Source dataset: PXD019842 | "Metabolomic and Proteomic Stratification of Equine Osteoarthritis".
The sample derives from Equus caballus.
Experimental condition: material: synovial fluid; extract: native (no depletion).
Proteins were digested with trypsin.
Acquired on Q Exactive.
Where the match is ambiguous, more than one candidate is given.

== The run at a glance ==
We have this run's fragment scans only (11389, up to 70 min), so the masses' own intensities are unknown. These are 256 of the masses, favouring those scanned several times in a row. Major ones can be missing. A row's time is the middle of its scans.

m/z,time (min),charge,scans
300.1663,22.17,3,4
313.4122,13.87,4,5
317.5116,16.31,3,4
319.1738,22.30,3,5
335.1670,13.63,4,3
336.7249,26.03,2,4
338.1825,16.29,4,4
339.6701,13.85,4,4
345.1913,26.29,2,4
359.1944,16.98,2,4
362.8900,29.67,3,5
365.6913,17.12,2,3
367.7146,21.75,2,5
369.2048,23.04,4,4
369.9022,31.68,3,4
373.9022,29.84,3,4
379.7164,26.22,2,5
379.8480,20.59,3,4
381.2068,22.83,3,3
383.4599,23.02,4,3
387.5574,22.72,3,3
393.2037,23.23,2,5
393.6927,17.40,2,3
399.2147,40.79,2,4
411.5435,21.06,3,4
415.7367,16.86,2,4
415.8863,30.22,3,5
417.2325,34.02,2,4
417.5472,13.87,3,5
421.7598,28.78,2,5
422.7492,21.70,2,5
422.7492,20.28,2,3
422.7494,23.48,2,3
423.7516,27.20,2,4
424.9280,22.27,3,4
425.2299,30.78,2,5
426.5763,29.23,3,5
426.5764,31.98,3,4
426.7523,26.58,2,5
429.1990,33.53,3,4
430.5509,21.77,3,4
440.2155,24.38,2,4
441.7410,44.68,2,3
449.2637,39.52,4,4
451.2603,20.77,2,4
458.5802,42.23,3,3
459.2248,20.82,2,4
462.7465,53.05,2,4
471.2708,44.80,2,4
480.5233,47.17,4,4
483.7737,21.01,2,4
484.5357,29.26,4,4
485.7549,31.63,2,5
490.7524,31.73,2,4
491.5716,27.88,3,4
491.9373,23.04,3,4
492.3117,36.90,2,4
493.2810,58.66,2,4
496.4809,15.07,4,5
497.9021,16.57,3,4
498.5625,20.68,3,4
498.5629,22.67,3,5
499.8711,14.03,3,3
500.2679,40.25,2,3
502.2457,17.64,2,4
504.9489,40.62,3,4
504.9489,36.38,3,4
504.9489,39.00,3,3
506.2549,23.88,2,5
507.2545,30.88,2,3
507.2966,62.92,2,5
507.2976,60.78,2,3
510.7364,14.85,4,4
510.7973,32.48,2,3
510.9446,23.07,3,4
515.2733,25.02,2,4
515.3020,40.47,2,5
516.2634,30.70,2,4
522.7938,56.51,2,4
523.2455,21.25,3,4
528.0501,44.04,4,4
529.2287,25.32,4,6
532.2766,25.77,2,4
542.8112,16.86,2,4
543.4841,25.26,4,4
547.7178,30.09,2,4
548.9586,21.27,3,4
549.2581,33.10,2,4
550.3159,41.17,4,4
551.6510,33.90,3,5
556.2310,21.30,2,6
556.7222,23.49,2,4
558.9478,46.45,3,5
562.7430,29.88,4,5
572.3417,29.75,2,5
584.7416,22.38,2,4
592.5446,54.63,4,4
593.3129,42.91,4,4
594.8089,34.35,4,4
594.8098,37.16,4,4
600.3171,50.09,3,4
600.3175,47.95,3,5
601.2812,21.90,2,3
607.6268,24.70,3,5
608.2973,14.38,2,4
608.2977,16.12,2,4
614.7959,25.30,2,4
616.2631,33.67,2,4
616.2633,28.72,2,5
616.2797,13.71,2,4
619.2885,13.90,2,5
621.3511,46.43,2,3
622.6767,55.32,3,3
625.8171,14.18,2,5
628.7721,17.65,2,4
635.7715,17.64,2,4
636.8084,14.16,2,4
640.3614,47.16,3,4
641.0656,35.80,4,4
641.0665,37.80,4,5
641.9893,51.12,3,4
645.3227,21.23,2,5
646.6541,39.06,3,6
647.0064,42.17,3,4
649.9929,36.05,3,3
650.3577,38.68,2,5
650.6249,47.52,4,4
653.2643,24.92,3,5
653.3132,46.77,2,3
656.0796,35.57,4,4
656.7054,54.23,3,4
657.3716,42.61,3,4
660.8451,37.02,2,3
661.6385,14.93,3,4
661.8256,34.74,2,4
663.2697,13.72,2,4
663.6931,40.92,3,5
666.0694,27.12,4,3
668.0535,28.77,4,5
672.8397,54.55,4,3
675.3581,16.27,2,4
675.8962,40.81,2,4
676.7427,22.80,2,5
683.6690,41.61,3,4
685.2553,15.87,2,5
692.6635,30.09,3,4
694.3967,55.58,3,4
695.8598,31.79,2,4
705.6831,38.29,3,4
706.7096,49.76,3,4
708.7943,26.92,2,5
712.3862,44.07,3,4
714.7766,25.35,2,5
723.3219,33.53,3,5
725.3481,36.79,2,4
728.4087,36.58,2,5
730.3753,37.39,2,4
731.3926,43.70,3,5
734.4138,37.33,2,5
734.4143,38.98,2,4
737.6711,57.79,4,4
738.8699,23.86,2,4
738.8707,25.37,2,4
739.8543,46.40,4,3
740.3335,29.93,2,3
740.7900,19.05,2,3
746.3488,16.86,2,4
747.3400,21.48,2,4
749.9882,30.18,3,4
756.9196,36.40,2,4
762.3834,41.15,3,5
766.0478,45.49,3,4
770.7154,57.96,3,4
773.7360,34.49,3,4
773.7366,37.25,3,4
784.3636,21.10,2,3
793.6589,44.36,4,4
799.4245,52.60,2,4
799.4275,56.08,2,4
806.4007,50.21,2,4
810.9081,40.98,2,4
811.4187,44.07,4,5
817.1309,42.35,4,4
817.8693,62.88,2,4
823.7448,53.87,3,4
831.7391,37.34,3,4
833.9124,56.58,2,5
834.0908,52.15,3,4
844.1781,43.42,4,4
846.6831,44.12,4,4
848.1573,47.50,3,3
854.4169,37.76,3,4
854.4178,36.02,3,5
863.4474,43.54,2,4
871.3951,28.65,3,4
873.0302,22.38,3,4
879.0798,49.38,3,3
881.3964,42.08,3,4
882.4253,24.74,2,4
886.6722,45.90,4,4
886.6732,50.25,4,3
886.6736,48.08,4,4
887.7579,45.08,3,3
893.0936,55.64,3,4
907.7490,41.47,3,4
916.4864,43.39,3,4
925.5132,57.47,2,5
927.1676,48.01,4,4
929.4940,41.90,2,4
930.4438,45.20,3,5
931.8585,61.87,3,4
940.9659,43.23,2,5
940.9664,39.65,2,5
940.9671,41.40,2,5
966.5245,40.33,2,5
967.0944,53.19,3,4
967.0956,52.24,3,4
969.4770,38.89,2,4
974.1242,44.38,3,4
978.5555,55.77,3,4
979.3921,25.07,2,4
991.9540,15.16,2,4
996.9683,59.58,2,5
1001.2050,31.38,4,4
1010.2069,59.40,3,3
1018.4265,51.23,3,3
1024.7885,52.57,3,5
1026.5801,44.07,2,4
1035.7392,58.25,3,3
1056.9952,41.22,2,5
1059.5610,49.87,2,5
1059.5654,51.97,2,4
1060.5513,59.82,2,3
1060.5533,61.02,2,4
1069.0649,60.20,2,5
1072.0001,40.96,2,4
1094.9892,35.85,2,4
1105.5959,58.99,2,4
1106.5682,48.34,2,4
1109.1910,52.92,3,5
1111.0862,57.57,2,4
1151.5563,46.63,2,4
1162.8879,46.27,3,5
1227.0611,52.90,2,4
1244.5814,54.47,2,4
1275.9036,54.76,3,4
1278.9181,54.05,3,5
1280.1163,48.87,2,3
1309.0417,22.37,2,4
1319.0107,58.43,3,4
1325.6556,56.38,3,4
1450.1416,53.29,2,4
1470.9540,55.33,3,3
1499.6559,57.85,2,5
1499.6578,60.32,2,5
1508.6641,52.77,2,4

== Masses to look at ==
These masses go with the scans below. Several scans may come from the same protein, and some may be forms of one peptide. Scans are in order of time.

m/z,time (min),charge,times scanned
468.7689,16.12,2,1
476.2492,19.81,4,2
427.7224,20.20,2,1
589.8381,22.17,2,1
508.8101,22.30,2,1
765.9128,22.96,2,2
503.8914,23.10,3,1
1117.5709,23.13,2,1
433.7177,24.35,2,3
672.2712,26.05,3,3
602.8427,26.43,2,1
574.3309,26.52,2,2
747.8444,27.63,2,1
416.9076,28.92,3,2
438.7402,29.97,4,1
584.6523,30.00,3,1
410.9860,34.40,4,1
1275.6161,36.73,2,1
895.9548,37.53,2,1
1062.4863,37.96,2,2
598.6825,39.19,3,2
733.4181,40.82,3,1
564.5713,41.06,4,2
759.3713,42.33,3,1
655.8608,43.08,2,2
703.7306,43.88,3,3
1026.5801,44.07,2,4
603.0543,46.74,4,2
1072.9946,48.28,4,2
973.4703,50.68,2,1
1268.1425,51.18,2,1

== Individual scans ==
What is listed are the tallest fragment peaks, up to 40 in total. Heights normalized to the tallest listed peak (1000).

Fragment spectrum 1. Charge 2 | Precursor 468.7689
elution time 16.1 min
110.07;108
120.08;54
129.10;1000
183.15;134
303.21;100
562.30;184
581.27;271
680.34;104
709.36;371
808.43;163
Leading candidate: KVFSGDRK
Assignment confidence: 0.99
Source protein: Complement component C7 (C7, A0A9L0TLN0)
Explained peaks:
110.07;108 ?
120.08;54 immonium F
129.10;1000 y1-H2O
183.15;134 ?
303.21;100 y2
562.30;184 y5
581.27;271 ?
680.34;104 ?
709.36;371 y6
808.43;163 y7

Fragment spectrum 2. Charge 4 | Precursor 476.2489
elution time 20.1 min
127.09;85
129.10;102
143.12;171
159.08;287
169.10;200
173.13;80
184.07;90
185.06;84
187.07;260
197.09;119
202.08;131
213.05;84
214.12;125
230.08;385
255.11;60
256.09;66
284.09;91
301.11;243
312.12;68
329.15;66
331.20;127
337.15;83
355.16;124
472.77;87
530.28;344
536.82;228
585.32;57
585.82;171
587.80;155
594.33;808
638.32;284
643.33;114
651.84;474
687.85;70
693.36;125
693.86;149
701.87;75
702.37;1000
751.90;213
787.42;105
Leading candidate: VNDAVTN[+0.9840]DRVQTTRPSK
Assignment confidence: 0.99
Source protein: Immmunoglobulin lambda light chain variable region (IGL, A0A0A1E493)
Explained peaks:
127.09;85 ?
129.10;102 y1-H2O
143.12;171 ?
159.08;287 int(DA-CO)
169.10;200 ?
173.13;80 ?
184.07;90 ?
185.06;84 ?
187.07;260 int(DA)
197.09;119 b2-NH3
202.08;131 int(ND-CO)
213.05;84 ?
214.12;125 b2
230.08;385 int(ND)
255.11;60 ?
256.09;66 ?
284.09;91 ?
301.11;243 int(NDA)
312.12;68 b3-NH3
329.15;66 b3
331.20;127 y3
337.15;83 ?
355.16;124 ?
472.77;87 ?
530.28;344 ?
536.82;228 y9++
585.32;57 y10-H2O++
585.82;171 y10-NH3++
587.80;155 ?
594.33;808 y10++
638.32;284 ?
643.33;114 y11-NH3++
651.84;474 y11++
687.85;70 ?
693.36;125 y12-H2O++
693.86;149 y12-NH3++
701.87;75 ?
702.37;1000 y12++
751.90;213 y13++
787.42;105 y14++

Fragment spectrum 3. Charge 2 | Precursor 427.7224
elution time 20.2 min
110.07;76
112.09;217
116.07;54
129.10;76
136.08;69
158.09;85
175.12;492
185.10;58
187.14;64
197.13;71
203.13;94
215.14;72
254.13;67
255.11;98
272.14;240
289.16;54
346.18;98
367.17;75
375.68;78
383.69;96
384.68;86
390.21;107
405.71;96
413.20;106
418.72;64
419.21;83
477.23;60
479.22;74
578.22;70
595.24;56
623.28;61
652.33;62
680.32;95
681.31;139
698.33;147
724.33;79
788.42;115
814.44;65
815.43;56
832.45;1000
Leading candidate: LTVETNR plus a sodium ion in place of a proton (+21.982 Da), site not determined
Assignment confidence: 0.90
Source protein: Immunoglobulin heavy constant mu (IGHM, A0A5F5PLA4)
Explained peaks:
110.07;76 ?
112.09;217 immonium R-NH3
116.07;54 ?
129.10;76 ?
136.08;69 ?
158.09;85 y1-NH3
175.12;492 y1
185.10;58 ?
187.14;64 a2
197.13;71 b2-H2O
203.13;94 ?
215.14;72 b2
254.13;67 ?
255.11;98 ?
272.14;240 y2-NH3
289.16;54 y2
346.18;98 ?
367.17;75 ?
375.68;78 ?
383.69;96 ?
384.68;86 ?
390.21;107 y3
405.71;96 ?
413.20;106 ?
418.72;64 parent-H2O++
419.21;83 parent-NH3++
477.23;60 ?
479.22;74 ?
578.22;70 ?
595.24;56 ?
623.28;61 y5-NH3
652.33;62 a6
680.32;95 b6
681.31;139 ?
698.33;147 ?
724.33;79 y6-NH3
788.42;115 ?
814.44;65 ?
815.43;56 ?
832.45;1000 ?

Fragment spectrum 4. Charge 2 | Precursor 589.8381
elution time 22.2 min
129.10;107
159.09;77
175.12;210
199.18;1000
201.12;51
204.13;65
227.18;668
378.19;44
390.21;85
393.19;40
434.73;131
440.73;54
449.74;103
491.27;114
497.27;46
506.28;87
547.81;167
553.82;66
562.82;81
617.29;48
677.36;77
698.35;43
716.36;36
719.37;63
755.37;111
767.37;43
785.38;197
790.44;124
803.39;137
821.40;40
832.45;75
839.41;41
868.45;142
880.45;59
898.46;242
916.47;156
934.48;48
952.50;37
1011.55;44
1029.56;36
Leading candidate: ILLSSAK[+162.0528]ER
Assignment confidence: 0.40
Source protein: Albumin (ALB, P35747), if the peptide is right
Explained peaks:
129.10;107 ?
159.09;77 ?
175.12;210 y1
199.18;1000 a2
201.12;51 int(LS)
204.13;65 ?
227.18;668 b2
378.19;44 ?
390.21;85 ?
393.19;40 ?
434.73;131 ?
440.73;54 ?
449.74;103 ?
491.27;114 ?
497.27;46 ?
506.28;87 ?
547.81;167 ?
553.82;66 ?
562.82;81 ?
617.29;48 ?
677.36;77 ?
698.35;43 ?
716.36;36 ?
719.37;63 ?
755.37;111 ?
767.37;43 ?
785.38;197 ?
790.44;124 ?
803.39;137 ?
821.40;40 y6-H2O
832.45;75 ?
839.41;41 y6
868.45;142 ?
880.45;59 ?
898.46;242 ?
916.47;156 ?
934.48;48 y7-H2O
952.50;37 y7
1011.55;44 ?
1029.56;36 ?

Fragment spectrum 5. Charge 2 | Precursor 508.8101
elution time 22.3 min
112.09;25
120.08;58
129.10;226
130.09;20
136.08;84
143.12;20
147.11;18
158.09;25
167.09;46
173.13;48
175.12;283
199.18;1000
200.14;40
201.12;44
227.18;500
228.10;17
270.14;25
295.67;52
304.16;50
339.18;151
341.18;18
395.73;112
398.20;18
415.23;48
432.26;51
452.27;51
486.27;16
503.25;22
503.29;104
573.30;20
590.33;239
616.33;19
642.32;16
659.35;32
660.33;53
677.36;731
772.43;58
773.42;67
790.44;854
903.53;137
Leading candidate: ILLSSAKER
Assignment confidence: 0.99
Source protein: Albumin (ALB, P35747)
Explained peaks:
112.09;25 immonium R-NH3
120.08;58 ?
129.10;226 ?
130.09;20 ?
136.08;84 ?
143.12;20 ?
147.11;18 ?
158.09;25 y1-NH3
167.09;46 ?
173.13;48 int(LS-CO)
175.12;283 y1
199.18;1000 a2
200.14;40 int(AK)
201.12;44 int(LS)
227.18;500 b2
228.10;17 ?
270.14;25 ?
295.67;52 y5++
304.16;50 y2
339.18;151 y6++
341.18;18 ?
395.73;112 y7++
398.20;18 ?
415.23;48 y3-NH3
432.26;51 y3
452.27;51 y8++
486.27;16 y4-NH3
503.25;22 ?
503.29;104 y4
573.30;20 y5-NH3
590.33;239 y5
616.33;19 ?
642.32;16 ?
659.35;32 y6-H2O
660.33;53 y6-NH3
677.36;731 y6
772.43;58 y7-H2O
773.42;67 y7-NH3
790.44;854 y7
903.53;137 y8

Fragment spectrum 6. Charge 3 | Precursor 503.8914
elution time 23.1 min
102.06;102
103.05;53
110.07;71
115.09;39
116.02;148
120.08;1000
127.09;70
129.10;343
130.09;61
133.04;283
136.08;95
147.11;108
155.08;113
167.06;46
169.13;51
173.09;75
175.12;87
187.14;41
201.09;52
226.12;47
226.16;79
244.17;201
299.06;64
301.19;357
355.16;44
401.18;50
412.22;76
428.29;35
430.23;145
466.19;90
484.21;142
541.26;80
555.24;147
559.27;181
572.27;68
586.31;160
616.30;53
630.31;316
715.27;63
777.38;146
Leading candidate: EDKEAC[+57.0215]FAEEGPK
Assignment confidence: 0.99
Source protein: Albumin (ALB, P35747)
Explained peaks:
102.06;102 a1
103.05;53 ?
110.07;71 ?
115.09;39 ?
116.02;148 ?
120.08;1000 immonium F
127.09;70 int(GP-CO)
129.10;343 y1-H2O
130.09;61 y1-NH3
133.04;283 immonium C(cam)
136.08;95 ?
147.11;108 y1
155.08;113 int(GP)
167.06;46 ?
169.13;51 ?
173.09;75 int(EA-CO)
175.12;87 ?
187.14;41 ?
201.09;52 int(EA)
226.12;47 ?
226.16;79 y2-H2O
244.17;201 y2
299.06;64 ?
301.19;357 y3
355.16;44 b3-H2O
401.18;50 ?
412.22;76 y4-H2O
428.29;35 ?
430.23;145 y4
466.19;90 ?
484.21;142 b4-H2O
541.26;80 y5-H2O
555.24;147 b5-H2O
559.27;181 y5
572.27;68 ?
586.31;160 ?
616.30;53 ?
630.31;316 y6
715.27;63 b6-H2O
777.38;146 y7

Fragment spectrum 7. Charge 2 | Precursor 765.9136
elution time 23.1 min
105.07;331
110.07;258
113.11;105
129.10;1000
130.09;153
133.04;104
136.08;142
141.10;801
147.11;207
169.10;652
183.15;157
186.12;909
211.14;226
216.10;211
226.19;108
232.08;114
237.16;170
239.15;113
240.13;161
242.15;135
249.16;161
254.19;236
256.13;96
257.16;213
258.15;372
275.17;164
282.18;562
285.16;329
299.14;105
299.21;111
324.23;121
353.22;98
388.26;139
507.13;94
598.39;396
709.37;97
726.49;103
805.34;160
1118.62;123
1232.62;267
Leading candidate: LK[+57.0215]AC[+57.0215]C[+57.0215]DKPLLQK
Assignment confidence: 0.65
Also possible: [+57.0215]-LKAC[+57.0215]C[+57.0215]DKPLLQK, probability 0.10
Same sequence; the site is what is uncertain.
Source protein: Albumin (ALB, P35747), if the peptide is right
Explained peaks under the best match:
105.07;331 ?
110.07;258 ?
113.11;105 ?
129.10;1000 y1-H2O
130.09;153 y1-NH3
133.04;104 immonium C(cam)
136.08;142 ?
141.10;801 ?
147.11;207 y1
169.10;652 ?
183.15;157 ?
186.12;909 ?
211.14;226 ?
216.10;211 ?
226.19;108 ?
232.08;114 ?
237.16;170 ?
239.15;113 ?
240.13;161 ?
242.15;135 ?
249.16;161 ?
254.19;236 ?
256.13;96 ?
257.16;213 y2-H2O
258.15;372 y2-NH3
275.17;164 y2
282.18;562 b2-NH3
285.16;329 ?
299.14;105 ?
299.21;111 b2
324.23;121 int(PLL)
353.22;98 b3-NH3
388.26;139 y3
507.13;94 int(AC[+57.0215]C[+57.0215]D)
598.39;396 y5
709.37;97 y11++
726.49;103 y6
805.34;160 b6
1118.62;123 ?
1232.62;267 y10

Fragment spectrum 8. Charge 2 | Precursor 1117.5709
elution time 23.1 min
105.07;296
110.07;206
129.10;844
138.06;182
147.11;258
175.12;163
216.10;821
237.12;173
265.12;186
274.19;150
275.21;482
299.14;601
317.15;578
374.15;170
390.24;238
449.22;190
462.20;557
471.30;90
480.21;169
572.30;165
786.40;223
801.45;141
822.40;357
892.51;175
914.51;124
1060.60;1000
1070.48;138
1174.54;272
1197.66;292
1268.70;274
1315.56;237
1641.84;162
Leading candidate: SQTYIC[+57.0215]NVAHPASSTKVDKK
Assignment confidence: 0.99
Source protein: Immunoglobulin heavy constant mu (IGHM, A0A5F5PLA4)
Explained peaks:
105.07;296 ?
110.07;206 immonium H
129.10;844 y1-H2O
138.06;182 ?
147.11;258 y1
175.12;163 ?
216.10;821 b2
237.12;173 int(TY-CO)
265.12;186 int(TY)
274.19;150 ?
275.21;482 y2
299.14;601 b3-H2O
317.15;578 b3
374.15;170 int(C[+57.0215]NV)
390.24;238 y3
449.22;190 ?
462.20;557 b4-H2O
471.30;90 y4-H2O
480.21;169 b4
572.30;165 int(PASSTK)
786.40;223 ?
801.45;141 ?
822.40;357 ?
892.51;175 y8
914.51;124 ?
1060.60;1000 y10
1070.48;138 ?
1174.54;272 b10
1197.66;292 y11
1268.70;274 y12
1315.56;237 ?
1641.84;162 y15

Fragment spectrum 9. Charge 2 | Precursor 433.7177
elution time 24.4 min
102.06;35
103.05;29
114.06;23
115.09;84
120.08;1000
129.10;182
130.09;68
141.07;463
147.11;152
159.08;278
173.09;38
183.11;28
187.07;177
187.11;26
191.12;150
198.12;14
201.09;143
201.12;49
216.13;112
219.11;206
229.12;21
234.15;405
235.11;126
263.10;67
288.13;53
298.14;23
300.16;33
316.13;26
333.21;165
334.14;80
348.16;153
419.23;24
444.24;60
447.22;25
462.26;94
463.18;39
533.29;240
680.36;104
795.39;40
Leading candidate: ADFAEVSK
Assignment confidence: 0.99
Source protein: Albumin (ALB, P35747)
Explained peaks:
102.06;35 immonium E
103.05;29 ?
114.06;23 ?
115.09;84 ?
120.08;1000 immonium F
129.10;182 y1-H2O
130.09;68 y1-NH3
141.07;463 ?
147.11;152 y1
159.08;278 a2
173.09;38 int(AE-CO)
183.11;28 ?
187.07;177 b2
187.11;26 int(VS)
191.12;150 int(FA-CO)
198.12;14 ?
201.09;143 int(AE)
201.12;49 int(EV-CO)
216.13;112 y2-H2O
219.11;206 int(FA)
229.12;21 int(EV)
234.15;405 y2
235.11;126 int(DF-CO)
263.10;67 int(DF)
288.13;53 ?
298.14;23 ?
300.16;33 int(AEV)
316.13;26 b3-H2O
333.21;165 y3
334.14;80 b3
348.16;153 int(FAE)
419.23;24 ?
444.24;60 y4-H2O
447.22;25 int(FAEV)
462.26;94 y4
463.18;39 int(DFAE)
533.29;240 y5
680.36;104 y6
795.39;40 y7

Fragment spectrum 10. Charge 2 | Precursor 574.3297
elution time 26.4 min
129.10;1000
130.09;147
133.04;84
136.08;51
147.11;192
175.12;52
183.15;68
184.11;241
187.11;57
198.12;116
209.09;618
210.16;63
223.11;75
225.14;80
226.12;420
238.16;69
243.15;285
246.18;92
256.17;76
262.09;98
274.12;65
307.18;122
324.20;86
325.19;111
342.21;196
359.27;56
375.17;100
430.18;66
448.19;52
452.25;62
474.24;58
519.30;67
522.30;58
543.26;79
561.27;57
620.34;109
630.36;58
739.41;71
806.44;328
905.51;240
Leading candidate: NKVSVTC[+57.0215]LVK
Assignment confidence: 0.99
Source protein: Immunoglobulin heavy constant mu (IGHM, A0A5F5PLA4)
Explained peaks:
129.10;1000 y1-H2O
130.09;147 y1-NH3
133.04;84 immonium C(cam)
136.08;51 ?
147.11;192 y1
175.12;52 ?
183.15;68 ?
184.11;241 ?
187.11;57 int(VS)
198.12;116 ?
209.09;618 ?
210.16;63 ?
223.11;75 ?
225.14;80 b2-H2O
226.12;420 b2-NH3
238.16;69 ?
243.15;285 b2
246.18;92 y2
256.17;76 ?
262.09;98 int(TC[+57.0215])
274.12;65 int(C[+57.0215]L)
307.18;122 ?
324.20;86 b3-H2O
325.19;111 b3-NH3
342.21;196 b3
359.27;56 y3
375.17;100 int(TC[+57.0215]L)
430.18;66 ?
448.19;52 int(SVTC[+57.0215])
452.25;62 ?
474.24;58 int(VTC[+57.0215]L)
519.30;67 y4
522.30;58 ?
543.26;79 ?
561.27;57 ?
620.34;109 y5
630.36;58 ?
739.41;71 ?
806.44;328 y7
905.51;240 y8

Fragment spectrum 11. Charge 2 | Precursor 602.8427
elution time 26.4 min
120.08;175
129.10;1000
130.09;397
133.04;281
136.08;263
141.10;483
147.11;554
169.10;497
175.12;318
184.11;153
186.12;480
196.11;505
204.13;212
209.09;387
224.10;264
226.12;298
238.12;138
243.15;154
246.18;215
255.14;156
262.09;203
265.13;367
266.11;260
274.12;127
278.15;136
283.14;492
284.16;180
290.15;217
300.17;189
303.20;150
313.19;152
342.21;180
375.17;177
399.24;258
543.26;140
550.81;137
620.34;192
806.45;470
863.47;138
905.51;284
Compared with scan 10, the neutral mass is about 57.03 Da heavier. Recurring here: scan 10's y1, y2, y5, y7 and y8. Moved by the same mass: that scan's b2 to 300.17, b3 to 399.24.
Leading candidate: [+57.0215]-NKVSVTC[+57.0215]LVK
Assignment confidence: 0.55
Also possible: NK[+57.0215]VSVTC[+57.0215]LVK, probability 0.20
Same sequence; the site is what is uncertain.
Source protein: Immunoglobulin heavy constant mu (IGHM, A0A5F5PLA4), if the peptide is right
Explained peaks under the best match:
120.08;175 ?
129.10;1000 y1-H2O
130.09;397 y1-NH3
133.04;281 immonium C(cam)
136.08;263 ?
141.10;483 ?
147.11;554 y1
169.10;497 ?
175.12;318 ?
184.11;153 ?
186.12;480 ?
196.11;505 ?
204.13;212 ?
209.09;387 ?
224.10;264 ?
226.12;298 ?
238.12;138 ?
243.15;154 ?
246.18;215 y2
255.14;156 ?
262.09;203 ?
265.13;367 ?
266.11;260 ?
274.12;127 ?
278.15;136 ?
283.14;492 b2-NH3
284.16;180 ?
290.15;217 ?
300.17;189 b2
303.20;150 ?
313.19;152 ?
342.21;180 ?
375.17;177 int(TC[+57.0215]L)
399.24;258 b3
543.26;140 ?
550.81;137 ?
620.34;192 y5
806.45;470 y7
863.47;138 ?
905.51;284 y8

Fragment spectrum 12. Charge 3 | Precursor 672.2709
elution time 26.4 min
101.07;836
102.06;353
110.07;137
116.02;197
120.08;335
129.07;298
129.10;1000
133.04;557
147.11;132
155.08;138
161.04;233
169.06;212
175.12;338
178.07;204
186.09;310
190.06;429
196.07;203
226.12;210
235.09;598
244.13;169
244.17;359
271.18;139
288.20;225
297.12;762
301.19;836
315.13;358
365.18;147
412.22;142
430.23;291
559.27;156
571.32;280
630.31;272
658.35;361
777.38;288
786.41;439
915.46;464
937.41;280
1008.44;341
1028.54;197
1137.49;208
Leading candidate: [+57.0215]-C[+57.0215]C[+57.0215]GAEDKEAC[+57.0215]FAEEGPK
Assignment confidence: 0.45
Also possible: C[+57.0215]C[+57.0215]GAEDK[+57.0215]EAC[+57.0215]FAEEGPK, probability 0.10; C[+57.0215]C[+57.0215]GAE[+57.0215]DKEAC[+57.0215]FAEEGPK, probability 0.10; C[+57.0215]C[+57.0215]GAED[+57.0215]KEAC[+57.0215]FAEEGPK, probability 0.05
Same sequence; the site is what is uncertain.
Source protein: a variant or close relative of Albumin (ALB, P35747), if the peptide is right
Explained peaks under the best match:
101.07;836 ?
102.06;353 immonium E
110.07;137 ?
116.02;197 ?
120.08;335 immonium F
129.07;298 ?
129.10;1000 y1-H2O
133.04;557 immonium C(cam)
147.11;132 y1
155.08;138 ?
161.04;233 ?
169.06;212 ?
175.12;338 ?
178.07;204 ?
186.09;310 ?
190.06;429 a1
196.07;203 ?
226.12;210 ?
235.09;598 ?
244.13;169 ?
244.17;359 y2
271.18;139 ?
288.20;225 ?
297.12;762 ?
301.19;836 y3
315.13;358 ?
365.18;147 ?
412.22;142 y4-H2O
430.23;291 y4
559.27;156 y5
571.32;280 ?
630.31;272 y6
658.35;361 ?
777.38;288 y7
786.41;439 ?
915.46;464 ?
937.41;280 y8
1008.44;341 y9
1028.54;197 ?
1137.49;208 y10

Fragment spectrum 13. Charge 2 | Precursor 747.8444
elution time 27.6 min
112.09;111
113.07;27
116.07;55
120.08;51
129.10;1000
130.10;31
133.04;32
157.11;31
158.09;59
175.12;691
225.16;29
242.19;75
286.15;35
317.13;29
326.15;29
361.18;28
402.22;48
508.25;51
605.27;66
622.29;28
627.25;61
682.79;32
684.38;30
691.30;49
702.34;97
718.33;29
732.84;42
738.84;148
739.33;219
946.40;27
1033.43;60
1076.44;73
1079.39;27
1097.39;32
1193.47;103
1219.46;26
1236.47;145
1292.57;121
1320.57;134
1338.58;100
Leading candidate: unknown

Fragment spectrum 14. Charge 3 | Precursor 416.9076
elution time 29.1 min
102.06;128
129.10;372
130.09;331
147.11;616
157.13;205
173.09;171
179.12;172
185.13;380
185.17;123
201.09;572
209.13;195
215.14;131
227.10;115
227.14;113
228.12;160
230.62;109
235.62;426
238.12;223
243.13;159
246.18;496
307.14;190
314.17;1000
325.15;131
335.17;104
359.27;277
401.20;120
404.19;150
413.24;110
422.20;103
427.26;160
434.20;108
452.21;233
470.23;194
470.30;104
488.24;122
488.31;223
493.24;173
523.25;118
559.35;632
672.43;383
Leading candidate: K[+162.0528]QSALAELVK
Assignment confidence: 0.90
Source protein: Albumin (ALB, P35747)
Explained peaks:
102.06;128 immonium E
129.10;372 y1-H2O
130.09;331 y1-NH3
147.11;616 y1
157.13;205 ?
173.09;171 ?
179.12;172 ?
185.13;380 ?
185.17;123 ?
201.09;572 ?
209.13;195 ?
215.14;131 ?
227.10;115 ?
227.14;113 ?
228.12;160 ?
230.62;109 ?
235.62;426 ?
238.12;223 ?
243.13;159 ?
246.18;496 y2
307.14;190 ?
314.17;1000 int(LAE)
325.15;131 ?
335.17;104 ?
359.27;277 y3
401.20;120 b2-H2O
404.19;150 ?
413.24;110 int(AELV)
422.20;103 ?
427.26;160 int(LAEL)
434.20;108 ?
452.21;233 ?
470.23;194 ?
470.30;104 y4-H2O
488.24;122 b3-H2O
488.31;223 y4
493.24;173 ?
523.25;118 ?
559.35;632 y5
672.43;383 y6

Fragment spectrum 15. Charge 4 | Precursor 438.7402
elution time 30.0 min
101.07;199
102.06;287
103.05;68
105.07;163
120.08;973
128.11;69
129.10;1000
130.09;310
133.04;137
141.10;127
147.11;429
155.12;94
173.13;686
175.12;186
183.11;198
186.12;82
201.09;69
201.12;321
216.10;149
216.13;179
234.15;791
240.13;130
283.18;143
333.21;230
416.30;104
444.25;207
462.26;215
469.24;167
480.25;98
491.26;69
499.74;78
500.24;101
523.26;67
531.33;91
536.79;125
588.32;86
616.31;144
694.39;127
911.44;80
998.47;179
Leading candidate: [+57.0215]-LSQKFPKADFAEVSK
Assignment confidence: 0.15
Also possible: LSQKFPK[+57.0215]ADFAEVSK, probability 0.10; LSQK[+57.0215]FPKADFAEVSK, probability 0.10; LSQKFPKAD[+57.0215]FAEVSK, probability 0.05
Same sequence; the site is what is uncertain.
Source protein: Albumin (ALB, P35747), if the peptide is right
Explained peaks under the best match:
101.07;199 immonium Q
102.06;287 immonium E
103.05;68 ?
105.07;163 ?
120.08;973 immonium F
128.11;69 ?
129.10;1000 y1-H2O
130.09;310 y1-NH3
133.04;137 ?
141.10;127 ?
147.11;429 y1
155.12;94 ?
173.13;686 ?
175.12;186 ?
183.11;198 ?
186.12;82 ?
201.09;69 int(AE)
201.12;321 ?
216.10;149 int(SQ)
216.13;179 y2-H2O
234.15;791 y2
240.13;130 b2-H2O
283.18;143 ?
333.21;230 y3
416.30;104 ?
444.25;207 y4-H2O
462.26;215 y4
469.24;167 ?
480.25;98 ?
491.26;69 int(SQKF)
499.74;78 ?
500.24;101 ?
523.26;67 ?
531.33;91 ?
536.79;125 b9++
588.32;86 ?
616.31;144 ?
694.39;127 ?
911.44;80 ?
998.47;179 ?

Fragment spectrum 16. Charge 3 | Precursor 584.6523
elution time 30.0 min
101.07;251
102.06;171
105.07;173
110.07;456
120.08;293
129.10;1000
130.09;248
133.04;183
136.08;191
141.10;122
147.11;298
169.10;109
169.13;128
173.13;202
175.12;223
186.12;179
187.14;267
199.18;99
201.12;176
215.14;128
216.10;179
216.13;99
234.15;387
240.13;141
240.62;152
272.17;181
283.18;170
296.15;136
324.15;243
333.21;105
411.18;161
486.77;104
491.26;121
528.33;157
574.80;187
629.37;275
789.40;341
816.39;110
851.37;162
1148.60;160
Leading candidate: LSQKFPK[+57.0215]ADFAEVSK
Assignment confidence: 0.15
Also possible: LSQKFPKADFAE[+57.0215]VSK, probability 0.10; LSQKFPKAD[+57.0215]FAEVSK, probability 0.10
Same sequence; the site is what is uncertain.
Source protein: Albumin (ALB, P35747), if the peptide is right
Explained peaks under the best match:
101.07;251 immonium Q
102.06;171 immonium E
105.07;173 ?
110.07;456 ?
120.08;293 immonium F
129.10;1000 y1-H2O
130.09;248 y1-NH3
133.04;183 ?
136.08;191 ?
141.10;122 ?
147.11;298 y1
169.10;109 ?
169.13;128 ?
173.13;202 a2
175.12;223 ?
186.12;179 ?
187.14;267 ?
199.18;99 ?
201.12;176 b2
215.14;128 ?
216.10;179 ?
216.13;99 y2-H2O
234.15;387 y2
240.13;141 ?
240.62;152 ?
272.17;181 ?
283.18;170 ?
296.15;136 ?
324.15;243 ?
333.21;105 y3
411.18;161 ?
486.77;104 ?
491.26;121 int(SQKF)
528.33;157 ?
574.80;187 y10++
629.37;275 ?
789.40;341 ?
816.39;110 ?
851.37;162 ?
1148.60;160 y10

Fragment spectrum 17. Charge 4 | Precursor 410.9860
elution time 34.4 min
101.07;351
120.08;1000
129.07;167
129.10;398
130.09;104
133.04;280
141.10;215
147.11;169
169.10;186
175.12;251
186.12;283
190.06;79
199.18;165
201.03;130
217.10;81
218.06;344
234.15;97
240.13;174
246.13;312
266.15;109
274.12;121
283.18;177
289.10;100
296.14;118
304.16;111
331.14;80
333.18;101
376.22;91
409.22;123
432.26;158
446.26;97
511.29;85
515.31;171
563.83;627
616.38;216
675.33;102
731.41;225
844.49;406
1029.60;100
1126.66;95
Leading candidate: AGC[+57.0215]LIPK[+57.0215]LDALKER
Assignment confidence: 0.90
Source protein: a variant or close relative of Albumin (ALB, P35747)
Explained peaks:
101.07;351 a2
120.08;1000 ?
129.07;167 b2
129.10;398 ?
130.09;104 ?
133.04;280 immonium C(cam)
141.10;215 ?
147.11;169 ?
169.10;186 ?
175.12;251 y1
186.12;283 ?
190.06;79 ?
199.18;165 ?
201.03;130 ?
217.10;81 ?
218.06;344 ?
234.15;97 ?
240.13;174 ?
246.13;312 ?
266.15;109 ?
274.12;121 ?
283.18;177 ?
289.10;100 b3
296.14;118 ?
304.16;111 y2
331.14;80 int(GC[+57.0215]L)
333.18;101 ?
376.22;91 y9+++
409.22;123 ?
432.26;158 y3
446.26;97 ?
511.29;85 int(PK[+57.0215]LD)
515.31;171 y8++
563.83;627 y9++
616.38;216 y5
675.33;102 ?
731.41;225 y6
844.49;406 y7
1029.60;100 y8
1126.66;95 y9

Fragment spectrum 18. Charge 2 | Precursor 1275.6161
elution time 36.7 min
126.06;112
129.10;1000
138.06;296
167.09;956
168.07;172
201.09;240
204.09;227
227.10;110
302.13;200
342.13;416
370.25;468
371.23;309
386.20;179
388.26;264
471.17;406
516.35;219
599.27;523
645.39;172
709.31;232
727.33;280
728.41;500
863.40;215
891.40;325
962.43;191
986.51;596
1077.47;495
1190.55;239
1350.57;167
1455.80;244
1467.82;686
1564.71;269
Leading candidate: AETFTFH[+57.0215]ADIC[+57.0215]TLPEDEKQIK
Assignment confidence: 0.70
Source protein: Albumin (ALB, P35747), if the peptide is right
Explained peaks:
126.06;112 ?
129.10;1000 y1-H2O
138.06;296 ?
167.09;956 ?
168.07;172 ?
201.09;240 b2
204.09;227 ?
227.10;110 ?
302.13;200 b3
342.13;416 int(PED)
370.25;468 y3-H2O
371.23;309 y3-NH3
386.20;179 int(EKQ)
388.26;264 y3
471.17;406 int(PEDE)
516.35;219 y4
599.27;523 int(PEDEK)
645.39;172 y5
709.31;232 ?
727.33;280 int(PEDEKQ)
728.41;500 ?
863.40;215 a7
891.40;325 b7
962.43;191 b8
986.51;596 y8
1077.47;495 b9
1190.55;239 b10
1350.57;167 b11
1455.80;244 ?
1467.82;686 ?
1564.71;269 b13

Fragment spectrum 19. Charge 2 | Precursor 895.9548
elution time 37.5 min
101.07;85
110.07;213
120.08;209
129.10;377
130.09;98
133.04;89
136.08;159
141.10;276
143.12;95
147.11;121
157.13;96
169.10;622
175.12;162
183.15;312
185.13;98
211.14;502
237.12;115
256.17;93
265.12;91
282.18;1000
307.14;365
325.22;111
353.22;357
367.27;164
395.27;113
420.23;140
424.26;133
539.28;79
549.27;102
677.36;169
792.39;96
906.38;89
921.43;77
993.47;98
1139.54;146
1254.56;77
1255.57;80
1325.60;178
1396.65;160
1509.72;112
Leading candidate: LPALAADFAEDKEIC[+57.0215]K
Assignment confidence: 0.99
Source protein: Albumin (ALB, P35747)
Explained peaks:
101.07;85 ?
110.07;213 ?
120.08;209 immonium F
129.10;377 y1-H2O
130.09;98 y1-NH3
133.04;89 immonium C(cam)
136.08;159 ?
141.10;276 int(PA-CO)
143.12;95 ?
147.11;121 y1
157.13;96 int(AL-CO)
169.10;622 int(PA)
175.12;162 ?
183.15;312 a2
185.13;98 int(AL)
211.14;502 b2
237.12;115 ?
256.17;93 int(ALA)
265.12;91 ?
282.18;1000 b3
307.14;365 y2
325.22;111 ?
353.22;357 int(PALA)
367.27;164 a4
395.27;113 b4
420.23;140 y3
424.26;133 int(PALAA)
539.28;79 int(PALAAD)
549.27;102 y4
677.36;169 y5
792.39;96 y6
906.38;89 ?
921.43;77 y7
993.47;98 ?
1139.54;146 y9
1254.56;77 y10
1255.57;80 y10 isotope
1325.60;178 y11
1396.65;160 y12
1509.72;112 y13

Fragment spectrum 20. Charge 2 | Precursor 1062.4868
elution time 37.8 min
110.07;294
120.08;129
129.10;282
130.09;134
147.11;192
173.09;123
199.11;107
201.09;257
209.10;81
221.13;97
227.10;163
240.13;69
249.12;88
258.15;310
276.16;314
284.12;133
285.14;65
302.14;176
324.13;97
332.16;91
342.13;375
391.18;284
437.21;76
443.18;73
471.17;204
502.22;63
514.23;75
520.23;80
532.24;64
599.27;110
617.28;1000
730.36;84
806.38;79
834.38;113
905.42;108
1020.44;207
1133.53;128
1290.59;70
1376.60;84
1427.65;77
Leading candidate: AETFTFHADIC[+57.0215]TLPEDEK
Assignment confidence: 0.99
Source protein: Albumin (ALB, P35747)
Explained peaks:
110.07;294 immonium H
120.08;129 immonium F
129.10;282 y1-H2O
130.09;134 y1-NH3
147.11;192 y1
173.09;123 a2
199.11;107 int(PE-CO)
201.09;257 b2
209.10;81 int(HA)
221.13;97 int(TF-CO)
227.10;163 int(PE)
240.13;69 ?
249.12;88 int(TF)
258.15;310 y2-H2O
276.16;314 y2
284.12;133 b3-H2O
285.14;65 int(FH)
302.14;176 b3
324.13;97 int(HAD)
332.16;91 ?
342.13;375 int(PED)
391.18;284 y3
437.21;76 int(HADI)
443.18;73 ?
471.17;204 int(PEDE)
502.22;63 y4-H2O
514.23;75 ?
520.23;80 y4
532.24;64 b5-H2O
599.27;110 y5-H2O
617.28;1000 y5
730.36;84 y6
806.38;79 a7
834.38;113 b7
905.42;108 b8
1020.44;207 b9
1133.53;128 b10
1290.59;70 y11
1376.60;84 b12-H2O
1427.65;77 y12

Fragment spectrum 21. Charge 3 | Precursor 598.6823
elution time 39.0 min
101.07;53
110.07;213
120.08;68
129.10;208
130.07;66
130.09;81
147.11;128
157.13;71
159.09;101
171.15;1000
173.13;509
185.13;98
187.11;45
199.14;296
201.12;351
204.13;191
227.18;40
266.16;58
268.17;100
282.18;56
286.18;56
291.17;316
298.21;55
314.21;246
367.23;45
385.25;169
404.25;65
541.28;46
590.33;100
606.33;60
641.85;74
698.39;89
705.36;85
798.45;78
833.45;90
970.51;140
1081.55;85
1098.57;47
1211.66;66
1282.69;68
Leading candidate: VVSILAIQHKDWLSGK
Assignment confidence: 0.99
Source protein: Immunoglobulin heavy constant mu (IGHM, A0A5F5PLA4)
Explained peaks:
101.07;53 immonium Q
110.07;213 immonium H
120.08;68 ?
129.10;208 y1-H2O
130.07;66 ?
130.09;81 y1-NH3
147.11;128 y1
157.13;71 int(LA-CO)
159.09;101 immonium W
171.15;1000 a2
173.13;509 int(SI-CO)
185.13;98 int(LA)
187.11;45 y2-NH3
199.14;296 b2
201.12;351 int(SI)
204.13;191 y2
227.18;40 int(IL)
266.16;58 int(HK)
268.17;100 b3-H2O
282.18;56 ?
286.18;56 b3
291.17;316 y3
298.21;55 int(ILA)
314.21;246 int(SIL)
367.23;45 ?
385.25;169 int(SILA)
404.25;65 y4
541.28;46 y9-NH3++
590.33;100 y5
606.33;60 y10++
641.85;74 y11++
698.39;89 y12++
705.36;85 y6
798.45;78 y14++
833.45;90 y7
970.51;140 y8
1081.55;85 y9-NH3
1098.57;47 y9
1211.66;66 y10
1282.69;68 y11

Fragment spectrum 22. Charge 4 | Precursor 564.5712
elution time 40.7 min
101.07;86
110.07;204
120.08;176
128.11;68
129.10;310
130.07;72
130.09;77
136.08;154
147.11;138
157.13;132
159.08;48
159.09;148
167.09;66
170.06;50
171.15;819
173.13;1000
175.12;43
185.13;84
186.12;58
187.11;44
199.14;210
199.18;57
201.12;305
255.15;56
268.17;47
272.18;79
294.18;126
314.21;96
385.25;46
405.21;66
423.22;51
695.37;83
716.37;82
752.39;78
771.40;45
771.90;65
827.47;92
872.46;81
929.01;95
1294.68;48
Leading candidate: VVSILAIQHK[+57.0215]DWLSGKEFK
Assignment confidence: 0.25
Also possible: VVSILAIQHKDWLSGK[+57.0215]EFK, probability 0.25; VVSILAIQHKD[+57.0215]WLSGKEFK, probability 0.10; VVSILAIQH[+57.0215]KDWLSGKEFK, probability 0.10
Same sequence; the site is what is uncertain.
Source protein: Immunoglobulin heavy constant mu (IGHM, A0A5F5PLA4), if the peptide is right
Explained peaks under the best match:
101.07;86 immonium Q
110.07;204 immonium H
120.08;176 immonium F
128.11;68 ?
129.10;310 y1-H2O
130.07;72 ?
130.09;77 y1-NH3
136.08;154 ?
147.11;138 y1
157.13;132 int(LA-CO)
159.08;48 ?
159.09;148 immonium W
167.09;66 ?
170.06;50 ?
171.15;819 a2
173.13;1000 int(SI-CO)
175.12;43 ?
185.13;84 int(LA)
186.12;58 int(GK)
187.11;44 int(VS)
199.14;210 b2
199.18;57 ?
201.12;305 int(SI)
255.15;56 ?
268.17;47 b3-H2O
272.18;79 ?
294.18;126 y2
314.21;96 int(SIL)
385.25;46 int(SILA)
405.21;66 y3-H2O
423.22;51 y3
695.37;83 y6
716.37;82 y11++
752.39;78 ?
771.40;45 y12-H2O++
771.90;65 y12-H2O++ isotope
827.47;92 ?
872.46;81 y14++
929.01;95 y15++
1294.68;48 y10

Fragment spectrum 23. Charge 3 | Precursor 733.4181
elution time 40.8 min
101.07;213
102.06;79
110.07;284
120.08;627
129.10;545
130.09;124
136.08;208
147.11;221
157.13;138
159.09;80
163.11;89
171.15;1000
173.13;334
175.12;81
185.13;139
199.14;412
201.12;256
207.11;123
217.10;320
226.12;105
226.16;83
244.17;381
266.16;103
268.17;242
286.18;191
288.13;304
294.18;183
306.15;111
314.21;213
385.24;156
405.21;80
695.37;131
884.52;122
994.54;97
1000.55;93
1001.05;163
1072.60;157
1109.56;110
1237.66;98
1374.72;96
Compared with scan 21, this peptide measures about 404.21 Da heavier. The peaks in common include that scan's b2, b3 and y1. Shifted by that mass: that scan's y3 to 695.37 (y6 here), y5 to 994.54 (y8 here), y6 to 1109.56 (y9 here), y7 to 1237.66 (y10 here), y8 to 1374.72 (y11 here).
Leading candidate: VVSILAIQHKDWLSGKEFK
Assignment confidence: 0.99
Source protein: Immunoglobulin heavy constant mu (IGHM, A0A5F5PLA4)
Explained peaks:
101.07;213 immonium Q
102.06;79 immonium E
110.07;284 immonium H
120.08;627 immonium F
129.10;545 y1-H2O
130.09;124 y1-NH3
136.08;208 ?
147.11;221 y1
157.13;138 int(LA-CO)
159.09;80 immonium W
163.11;89 ?
171.15;1000 a2
173.13;334 int(SI-CO)
175.12;81 ?
185.13;139 int(LA)
199.14;412 b2
201.12;256 int(SI)
207.11;123 ?
217.10;320 ?
226.12;105 ?
226.16;83 ?
244.17;381 ?
266.16;103 int(HK)
268.17;242 b3-H2O
286.18;191 b3
288.13;304 ?
294.18;183 y2
306.15;111 ?
314.21;213 int(SIL)
385.24;156 int(SILA)
405.21;80 y3-H2O
695.37;131 y6
884.52;122 ?
994.54;97 y8
1000.55;93 y17++
1001.05;163 y17++ isotope
1072.60;157 ?
1109.56;110 y9
1237.66;98 y10
1374.72;96 y11

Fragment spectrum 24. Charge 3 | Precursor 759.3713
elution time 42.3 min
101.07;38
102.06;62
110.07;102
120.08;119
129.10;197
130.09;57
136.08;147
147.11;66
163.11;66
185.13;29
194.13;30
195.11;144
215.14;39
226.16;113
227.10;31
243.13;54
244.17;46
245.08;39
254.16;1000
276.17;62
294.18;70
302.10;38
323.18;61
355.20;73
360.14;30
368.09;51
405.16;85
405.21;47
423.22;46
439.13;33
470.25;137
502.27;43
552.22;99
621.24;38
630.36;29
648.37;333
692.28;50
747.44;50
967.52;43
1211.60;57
Leading candidate: RPC[+47.9847]FSALELDEGYVPKEFK
Assignment confidence: 0.85
Source protein: Albumin (ALB, P35747)
Explained peaks:
101.07;38 ?
102.06;62 immonium E
110.07;102 ?
120.08;119 immonium F
129.10;197 y1-H2O
130.09;57 y1-NH3
136.08;147 immonium Y
147.11;66 y1
163.11;66 ?
185.13;29 int(AL)
194.13;30 ?
195.11;144 ?
215.14;39 int(LE-CO)
226.16;113 int(PK)
227.10;31 ?
243.13;54 int(LE)
244.17;46 ?
245.08;39 int(DE)
254.16;1000 b2
276.17;62 y4++
294.18;70 y2
302.10;38 int(DEG)
323.18;61 ?
355.20;73 int(PKE)
360.14;30 ?
368.09;51 ?
405.16;85 b3
405.21;47 y3-H2O
423.22;46 y3
439.13;33 ?
470.25;137 ?
502.27;43 int(PKEF)
552.22;99 b4
621.24;38 b5-H2O
630.36;29 y5-H2O
648.37;333 y5
692.28;50 b6-H2O
747.44;50 y6
967.52;43 y8
1211.60;57 y10

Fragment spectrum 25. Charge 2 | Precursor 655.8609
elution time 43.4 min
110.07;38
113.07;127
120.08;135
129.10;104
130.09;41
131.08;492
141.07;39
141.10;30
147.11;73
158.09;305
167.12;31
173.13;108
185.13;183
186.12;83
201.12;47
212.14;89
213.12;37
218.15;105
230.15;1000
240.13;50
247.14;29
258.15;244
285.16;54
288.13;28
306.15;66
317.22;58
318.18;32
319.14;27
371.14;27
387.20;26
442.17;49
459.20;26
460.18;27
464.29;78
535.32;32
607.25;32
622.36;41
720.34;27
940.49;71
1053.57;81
Leading candidate: [+57.0215]-TVLGNFSAFVAK
Assignment confidence: 0.75
Source protein: Albumin (ALB, P35747), if the peptide is right
Explained peaks:
110.07;38 ?
113.07;127 ?
120.08;135 immonium F
129.10;104 y1-H2O
130.09;41 y1-NH3
131.08;492 a1
141.07;39 ?
141.10;30 ?
147.11;73 y1
158.09;305 ?
167.12;31 ?
173.13;108 ?
185.13;183 ?
186.12;83 ?
201.12;47 y2-NH3
212.14;89 ?
213.12;37 ?
218.15;105 y2
230.15;1000 a2
240.13;50 b2-H2O
247.14;29 int(FV)
258.15;244 b2
285.16;54 int(LGN)
288.13;28 int(FSA-H2O)
306.15;66 int(FSA)
317.22;58 y3
318.18;32 int(AFV)
319.14;27 int(GNF)
371.14;27 ?
387.20;26 ?
442.17;49 ?
459.20;26 ?
460.18;27 ?
464.29;78 y4
535.32;32 y5
607.25;32 ?
622.36;41 y6
720.34;27 ?
940.49;71 y9
1053.57;81 y10

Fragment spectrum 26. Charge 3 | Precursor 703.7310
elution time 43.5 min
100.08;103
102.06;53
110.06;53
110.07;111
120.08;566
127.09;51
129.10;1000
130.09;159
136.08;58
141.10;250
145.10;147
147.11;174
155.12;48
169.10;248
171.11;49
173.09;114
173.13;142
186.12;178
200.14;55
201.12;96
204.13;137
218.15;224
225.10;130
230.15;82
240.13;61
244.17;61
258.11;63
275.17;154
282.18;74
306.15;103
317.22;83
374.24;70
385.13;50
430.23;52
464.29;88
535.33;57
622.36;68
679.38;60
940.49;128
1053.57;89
Leading candidate: ATKEQLK[+57.0215]TVLGNFSAFVAK
Assignment confidence: 0.60
Source protein: Albumin (ALB, P35747), if the peptide is right
Explained peaks:
100.08;103 ?
102.06;53 immonium E
110.06;53 ?
110.07;111 ?
120.08;566 immonium F
127.09;51 ?
129.10;1000 y1-H2O
130.09;159 y1-NH3
136.08;58 ?
141.10;250 ?
145.10;147 a2
147.11;174 y1
155.12;48 ?
169.10;248 ?
171.11;49 ?
173.09;114 b2
173.13;142 ?
186.12;178 ?
200.14;55 y2-H2O
201.12;96 y2-NH3
204.13;137 ?
218.15;224 y2
225.10;130 ?
230.15;82 ?
240.13;61 ?
244.17;61 ?
258.11;63 ?
275.17;154 ?
282.18;74 ?
306.15;103 int(FSA)
317.22;83 y3
374.24;70 ?
385.13;50 ?
430.23;52 b4
464.29;88 y4
535.33;57 y5
622.36;68 y6
679.38;60 ?
940.49;128 y9
1053.57;89 y10

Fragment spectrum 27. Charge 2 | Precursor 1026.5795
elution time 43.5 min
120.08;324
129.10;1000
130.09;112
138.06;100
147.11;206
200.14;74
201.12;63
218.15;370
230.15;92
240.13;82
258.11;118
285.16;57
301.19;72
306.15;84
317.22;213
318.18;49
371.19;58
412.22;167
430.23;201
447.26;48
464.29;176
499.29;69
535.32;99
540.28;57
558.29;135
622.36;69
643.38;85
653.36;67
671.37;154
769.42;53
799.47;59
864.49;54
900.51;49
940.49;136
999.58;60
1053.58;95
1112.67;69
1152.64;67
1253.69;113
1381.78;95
Leading candidate: ATKEQLKTVLGNFSAFVAK
Assignment confidence: 0.99
Source protein: Albumin (ALB, P35747)
Explained peaks:
120.08;324 immonium F
129.10;1000 y1-H2O
130.09;112 y1-NH3
138.06;100 ?
147.11;206 y1
200.14;74 y2-H2O
201.12;63 y2-NH3
218.15;370 y2
230.15;92 int(TK)
240.13;82 ?
258.11;118 int(EQ)
285.16;57 int(LGN)
301.19;72 b3
306.15;84 int(FSA)
317.22;213 y3
318.18;49 int(AFV)
371.19;58 int(EQL)
412.22;167 b4-H2O
430.23;201 b4
447.26;48 y4-NH3
464.29;176 y4
499.29;69 int(KEQL)
535.32;99 y5
540.28;57 b5-H2O
558.29;135 b5
622.36;69 y6
643.38;85 a6
653.36;67 b6-H2O
671.37;154 b6
769.42;53 y7
799.47;59 b7
864.49;54 ?
900.51;49 b8
940.49;136 y9
999.58;60 b9
1053.58;95 y10
1112.67;69 b10
1152.64;67 y11
1253.69;113 y12
1381.78;95 y13

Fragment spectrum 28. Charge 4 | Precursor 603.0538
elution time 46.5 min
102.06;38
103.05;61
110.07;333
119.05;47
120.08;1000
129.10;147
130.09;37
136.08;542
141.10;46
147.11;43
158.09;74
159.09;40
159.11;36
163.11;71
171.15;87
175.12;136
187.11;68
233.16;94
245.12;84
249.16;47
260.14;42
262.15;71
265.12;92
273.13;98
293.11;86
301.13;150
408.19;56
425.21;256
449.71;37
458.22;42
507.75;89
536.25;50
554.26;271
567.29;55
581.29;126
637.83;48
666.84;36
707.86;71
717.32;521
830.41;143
Leading candidate: HYKDAK[+57.0215]DVFLGTFLYEYSR
Assignment confidence: 0.20
Also possible: HYK[+57.0215]DAKDVFLGTFLYEYSR, probability 0.20; HYKDAKD[+57.0215]VFLGTFLYEYSR, probability 0.10; HYKD[+57.0215]AKDVFLGTFLYEYSR, probability 0.10
Same sequence; the site is what is uncertain.
Source protein: Albumin (ALB, P35747), if the peptide is right
Explained peaks under the best match:
102.06;38 immonium E
103.05;61 ?
110.07;333 immonium H
119.05;47 ?
120.08;1000 immonium F
129.10;147 ?
130.09;37 ?
136.08;542 immonium Y
141.10;46 ?
147.11;43 ?
158.09;74 y1-NH3
159.09;40 ?
159.11;36 ?
163.11;71 ?
171.15;87 ?
175.12;136 y1
187.11;68 ?
233.16;94 ?
245.12;84 y2-NH3
249.16;47 ?
260.14;42 ?
262.15;71 y2
265.12;92 int(YE-CO)
273.13;98 a2
293.11;86 int(YE)
301.13;150 b2
408.19;56 y3-NH3
425.21;256 y3
449.71;37 b7-NH3++
458.22;42 b7++
507.75;89 b8++
536.25;50 y4-H2O
554.26;271 y4
567.29;55 ?
581.29;126 b9++
637.83;48 b10++
666.84;36 ?
707.86;71 b12-H2O++
717.32;521 y5
830.41;143 y6

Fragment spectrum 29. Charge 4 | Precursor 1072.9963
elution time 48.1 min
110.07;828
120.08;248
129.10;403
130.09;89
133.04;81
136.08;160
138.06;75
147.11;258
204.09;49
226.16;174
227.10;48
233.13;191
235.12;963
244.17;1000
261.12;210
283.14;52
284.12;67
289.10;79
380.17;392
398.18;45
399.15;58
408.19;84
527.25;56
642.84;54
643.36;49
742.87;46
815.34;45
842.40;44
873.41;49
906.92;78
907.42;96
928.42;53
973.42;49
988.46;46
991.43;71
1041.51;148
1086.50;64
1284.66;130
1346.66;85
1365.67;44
Leading candidate: HPYFYGPELLFHAEEYKADFTEC[+57.0215]C[+57.0215]PADDKAGC[+57.0215]LIPK
Assignment confidence: 0.60
Source protein: a variant or close relative of Albumin (ALB, P35747), if the peptide is right
Explained peaks:
110.07;828 immonium H
120.08;248 immonium F
129.10;403 y1-H2O
130.09;89 y1-NH3
133.04;81 immonium C(cam)
136.08;160 immonium Y
138.06;75 ?
147.11;258 y1
204.09;49 ?
226.16;174 y2-H2O
227.10;48 int(PE)
233.13;191 int(PY-CO)
235.12;963 b2
244.17;1000 y2
261.12;210 int(PY)
283.14;52 ?
284.12;67 int(GPE)
289.10;79 int(AGC[+57.0215])
380.17;392 b3-H2O
398.18;45 b3
399.15;58 int(PADD)
408.19;84 int(PYF)
527.25;56 b4-H2O
642.84;54 y12++
643.36;49 ?
742.87;46 ?
815.34;45 ?
842.40;44 b14-H2O++
873.41;49 ?
906.92;78 b15-H2O++
907.42;96 b15-H2O++ isotope
928.42;53 ?
973.42;49 b8-H2O
988.46;46 b16-H2O++
991.43;71 b8
1041.51;148 ?
1086.50;64 b9-H2O
1284.66;130 y12
1346.66;85 b11-H2O
1365.67;44 ?

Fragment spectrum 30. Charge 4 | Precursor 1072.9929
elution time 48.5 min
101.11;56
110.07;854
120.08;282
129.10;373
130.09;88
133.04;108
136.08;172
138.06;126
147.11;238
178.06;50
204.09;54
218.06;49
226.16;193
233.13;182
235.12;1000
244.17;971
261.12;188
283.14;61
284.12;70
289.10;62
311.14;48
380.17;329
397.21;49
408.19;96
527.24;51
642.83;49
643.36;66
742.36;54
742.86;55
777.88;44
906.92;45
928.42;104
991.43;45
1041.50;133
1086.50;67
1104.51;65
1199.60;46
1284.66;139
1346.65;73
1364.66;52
Leading candidate: HPYFYGPELLFHAEEYKADFTEC[+57.0215]C[+57.0215]PADDKAGC[+57.0215]LIPK
Assignment confidence: 0.60
Source protein: a variant or close relative of Albumin (ALB, P35747), if the peptide is right
Explained peaks:
101.11;56 immonium K
110.07;854 immonium H
120.08;282 immonium F
129.10;373 y1-H2O
130.09;88 y1-NH3
133.04;108 immonium C(cam)
136.08;172 immonium Y
138.06;126 ?
147.11;238 y1
178.06;50 ?
204.09;54 ?
218.06;49 int(GC[+57.0215])
226.16;193 y2-H2O
233.13;182 int(PY-CO)
235.12;1000 b2
244.17;971 y2
261.12;188 int(PY)
283.14;61 int(YF-CO)
284.12;70 int(GPE)
289.10;62 int(AGC[+57.0215])
311.14;48 int(YF)
380.17;329 b3-H2O
397.21;49 int(GPEL)
408.19;96 int(PYF)
527.24;51 b4-H2O
642.83;49 y12++
643.36;66 ?
742.36;54 b12-H2O++
742.86;55 b12-H2O++ isotope
777.88;44 b13-H2O++
906.92;45 b15-H2O++
928.42;104 ?
991.43;45 b8
1041.50;133 ?
1086.50;67 b9-H2O
1104.51;65 b9
1199.60;46 b10-H2O
1284.66;139 y12
1346.65;73 b11-H2O
1364.66;52 b11

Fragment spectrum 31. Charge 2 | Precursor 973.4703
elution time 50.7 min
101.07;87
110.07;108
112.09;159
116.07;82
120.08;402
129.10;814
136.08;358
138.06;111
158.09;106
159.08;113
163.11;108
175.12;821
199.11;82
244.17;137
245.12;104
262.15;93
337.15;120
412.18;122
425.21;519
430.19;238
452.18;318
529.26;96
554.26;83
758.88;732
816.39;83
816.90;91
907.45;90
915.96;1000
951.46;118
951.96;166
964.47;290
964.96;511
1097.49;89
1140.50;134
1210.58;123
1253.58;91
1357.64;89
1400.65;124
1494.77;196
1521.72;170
Leading candidate: no confident match

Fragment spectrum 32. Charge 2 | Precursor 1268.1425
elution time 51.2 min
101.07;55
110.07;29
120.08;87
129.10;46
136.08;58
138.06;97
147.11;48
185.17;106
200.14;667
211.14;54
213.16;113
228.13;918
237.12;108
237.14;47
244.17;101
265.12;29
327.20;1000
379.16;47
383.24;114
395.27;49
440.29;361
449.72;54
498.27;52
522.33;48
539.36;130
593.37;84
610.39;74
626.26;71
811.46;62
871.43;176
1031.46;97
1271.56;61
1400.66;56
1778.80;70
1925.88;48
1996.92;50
Leading candidate: [+57.0215]-GLVLVAFSQYLQQC[+57.0215]PFEDHVK
Assignment confidence: 0.70
Source protein: Albumin (ALB, P35747), if the peptide is right
Explained peaks:
101.07;55 immonium Q
110.07;29 immonium H
120.08;87 immonium F
129.10;46 y1-H2O
136.08;58 immonium Y
138.06;97 ?
147.11;48 y1
185.17;106 int(LV-CO)
200.14;667 a2
211.14;54 ?
213.16;113 int(LV)
228.13;918 b2
237.12;108 ?
237.14;47 int(HV)
244.17;101 ?
265.12;29 ?
327.20;1000 b3
379.16;47 int(SQY)
383.24;114 y3
395.27;49 ?
440.29;361 b4
449.72;54 ?
498.27;52 y4
522.33;48 ?
539.36;130 b5
593.37;84 ?
610.39;74 b6
626.26;71 int(PFEDH)
811.46;62 ?
871.43;176 y7
1031.46;97 y8
1271.56;61 ?
1400.66;56 y11
1778.80;70 ?
1925.88;48 y15
1996.92;50 y16

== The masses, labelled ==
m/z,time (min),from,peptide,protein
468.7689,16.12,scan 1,KVFSGDRK,Complement component C7 (A0A9L0TLN0)
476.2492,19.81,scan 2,VNDAVTN[+0.9840]DRVQTTRPSK,IGL
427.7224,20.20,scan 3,"LTVETNR plus a sodium ion in place of a proton (+21.982 Da), site not determined",IGHM
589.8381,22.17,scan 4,ILLSSAK[+162.0528]ER (only a guess),"ALB, if the peptide is right"
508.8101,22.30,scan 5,ILLSSAKER,ALB
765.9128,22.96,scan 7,LK[+57.0215]AC[+57.0215]C[+57.0215]DKPLLQK (uncertain),"ALB, if the peptide is right"
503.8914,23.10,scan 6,EDKEAC[+57.0215]FAEEGPK,ALB
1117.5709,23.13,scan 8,SQTYIC[+57.0215]NVAHPASSTKVDKK,IGHM
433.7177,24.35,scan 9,ADFAEVSK,ALB
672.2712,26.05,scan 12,[+57.0215]-C[+57.0215]C[+57.0215]GAEDKEAC[+57.0215]FAEEGPK (only a guess),"a variant or close relative of ALB, if the peptide is right"
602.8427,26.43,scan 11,[+57.0215]-NKVSVTC[+57.0215]LVK (uncertain),"IGHM, if the peptide is right"
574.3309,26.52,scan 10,NKVSVTC[+57.0215]LVK,IGHM
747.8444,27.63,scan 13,unknown,-
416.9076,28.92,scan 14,K[+162.0528]QSALAELVK,ALB
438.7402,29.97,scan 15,[+57.0215]-LSQKFPKADFAEVSK (only a guess),"ALB, if the peptide is right"
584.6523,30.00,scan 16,LSQKFPK[+57.0215]ADFAEVSK (only a guess),"ALB, if the peptide is right"
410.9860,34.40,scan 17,AGC[+57.0215]LIPK[+57.0215]LDALKER,a variant or close relative of ALB
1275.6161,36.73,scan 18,AETFTFH[+57.0215]ADIC[+57.0215]TLPEDEKQIK (uncertain),"ALB, if the peptide is right"
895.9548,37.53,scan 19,LPALAADFAEDKEIC[+57.0215]K,ALB
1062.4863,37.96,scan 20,AETFTFHADIC[+57.0215]TLPEDEK,ALB
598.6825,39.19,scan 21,VVSILAIQHKDWLSGK,IGHM
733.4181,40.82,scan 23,VVSILAIQHKDWLSGKEFK,IGHM
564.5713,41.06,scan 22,VVSILAIQHK[+57.0215]DWLSGKEFK (only a guess),"IGHM, if the peptide is right"
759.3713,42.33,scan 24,RPC[+47.9847]FSALELDEGYVPKEFK,ALB
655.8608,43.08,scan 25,[+57.0215]-TVLGNFSAFVAK (uncertain),"ALB, if the peptide is right"
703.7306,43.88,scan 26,ATKEQLK[+57.0215]TVLGNFSAFVAK (uncertain),"ALB, if the peptide is right"
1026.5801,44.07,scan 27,ATKEQLKTVLGNFSAFVAK,ALB
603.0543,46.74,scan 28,HYKDAK[+57.0215]DVFLGTFLYEYSR (only a guess),"ALB, if the peptide is right"
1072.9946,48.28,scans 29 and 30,HPYFYGPELLFHAEEYKADFTEC[+57.0215]C[+57.0215]PADDKAGC[+57.0215]LIPK (uncertain),"a variant or close relative of ALB, if the peptide is right"
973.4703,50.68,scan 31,unknown,-
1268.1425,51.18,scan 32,[+57.0215]-GLVLVAFSQYLQQC[+57.0215]PFEDHVK (uncertain),"ALB, if the peptide is right"

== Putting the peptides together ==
- Scans 3, 8, 10, 21 and 23: 5 peptides of Immunoglobulin heavy constant mu (IGHM, A0A5F5PLA4). These scans cover residues 208-227, 309-327, 368-377 and 419-425 of its 525 residues. Scans 11 and 22 may belong here too.
- Scans 5, 6, 9, 14, 17, 19, 20, 24 and 27: 9 peptides of Albumin (ALB, P35747) or of its close relatives. Scans 4, 7, 12, 15, 16, 18, 25, 26, 28, 29, 30 and 32 may belong here too.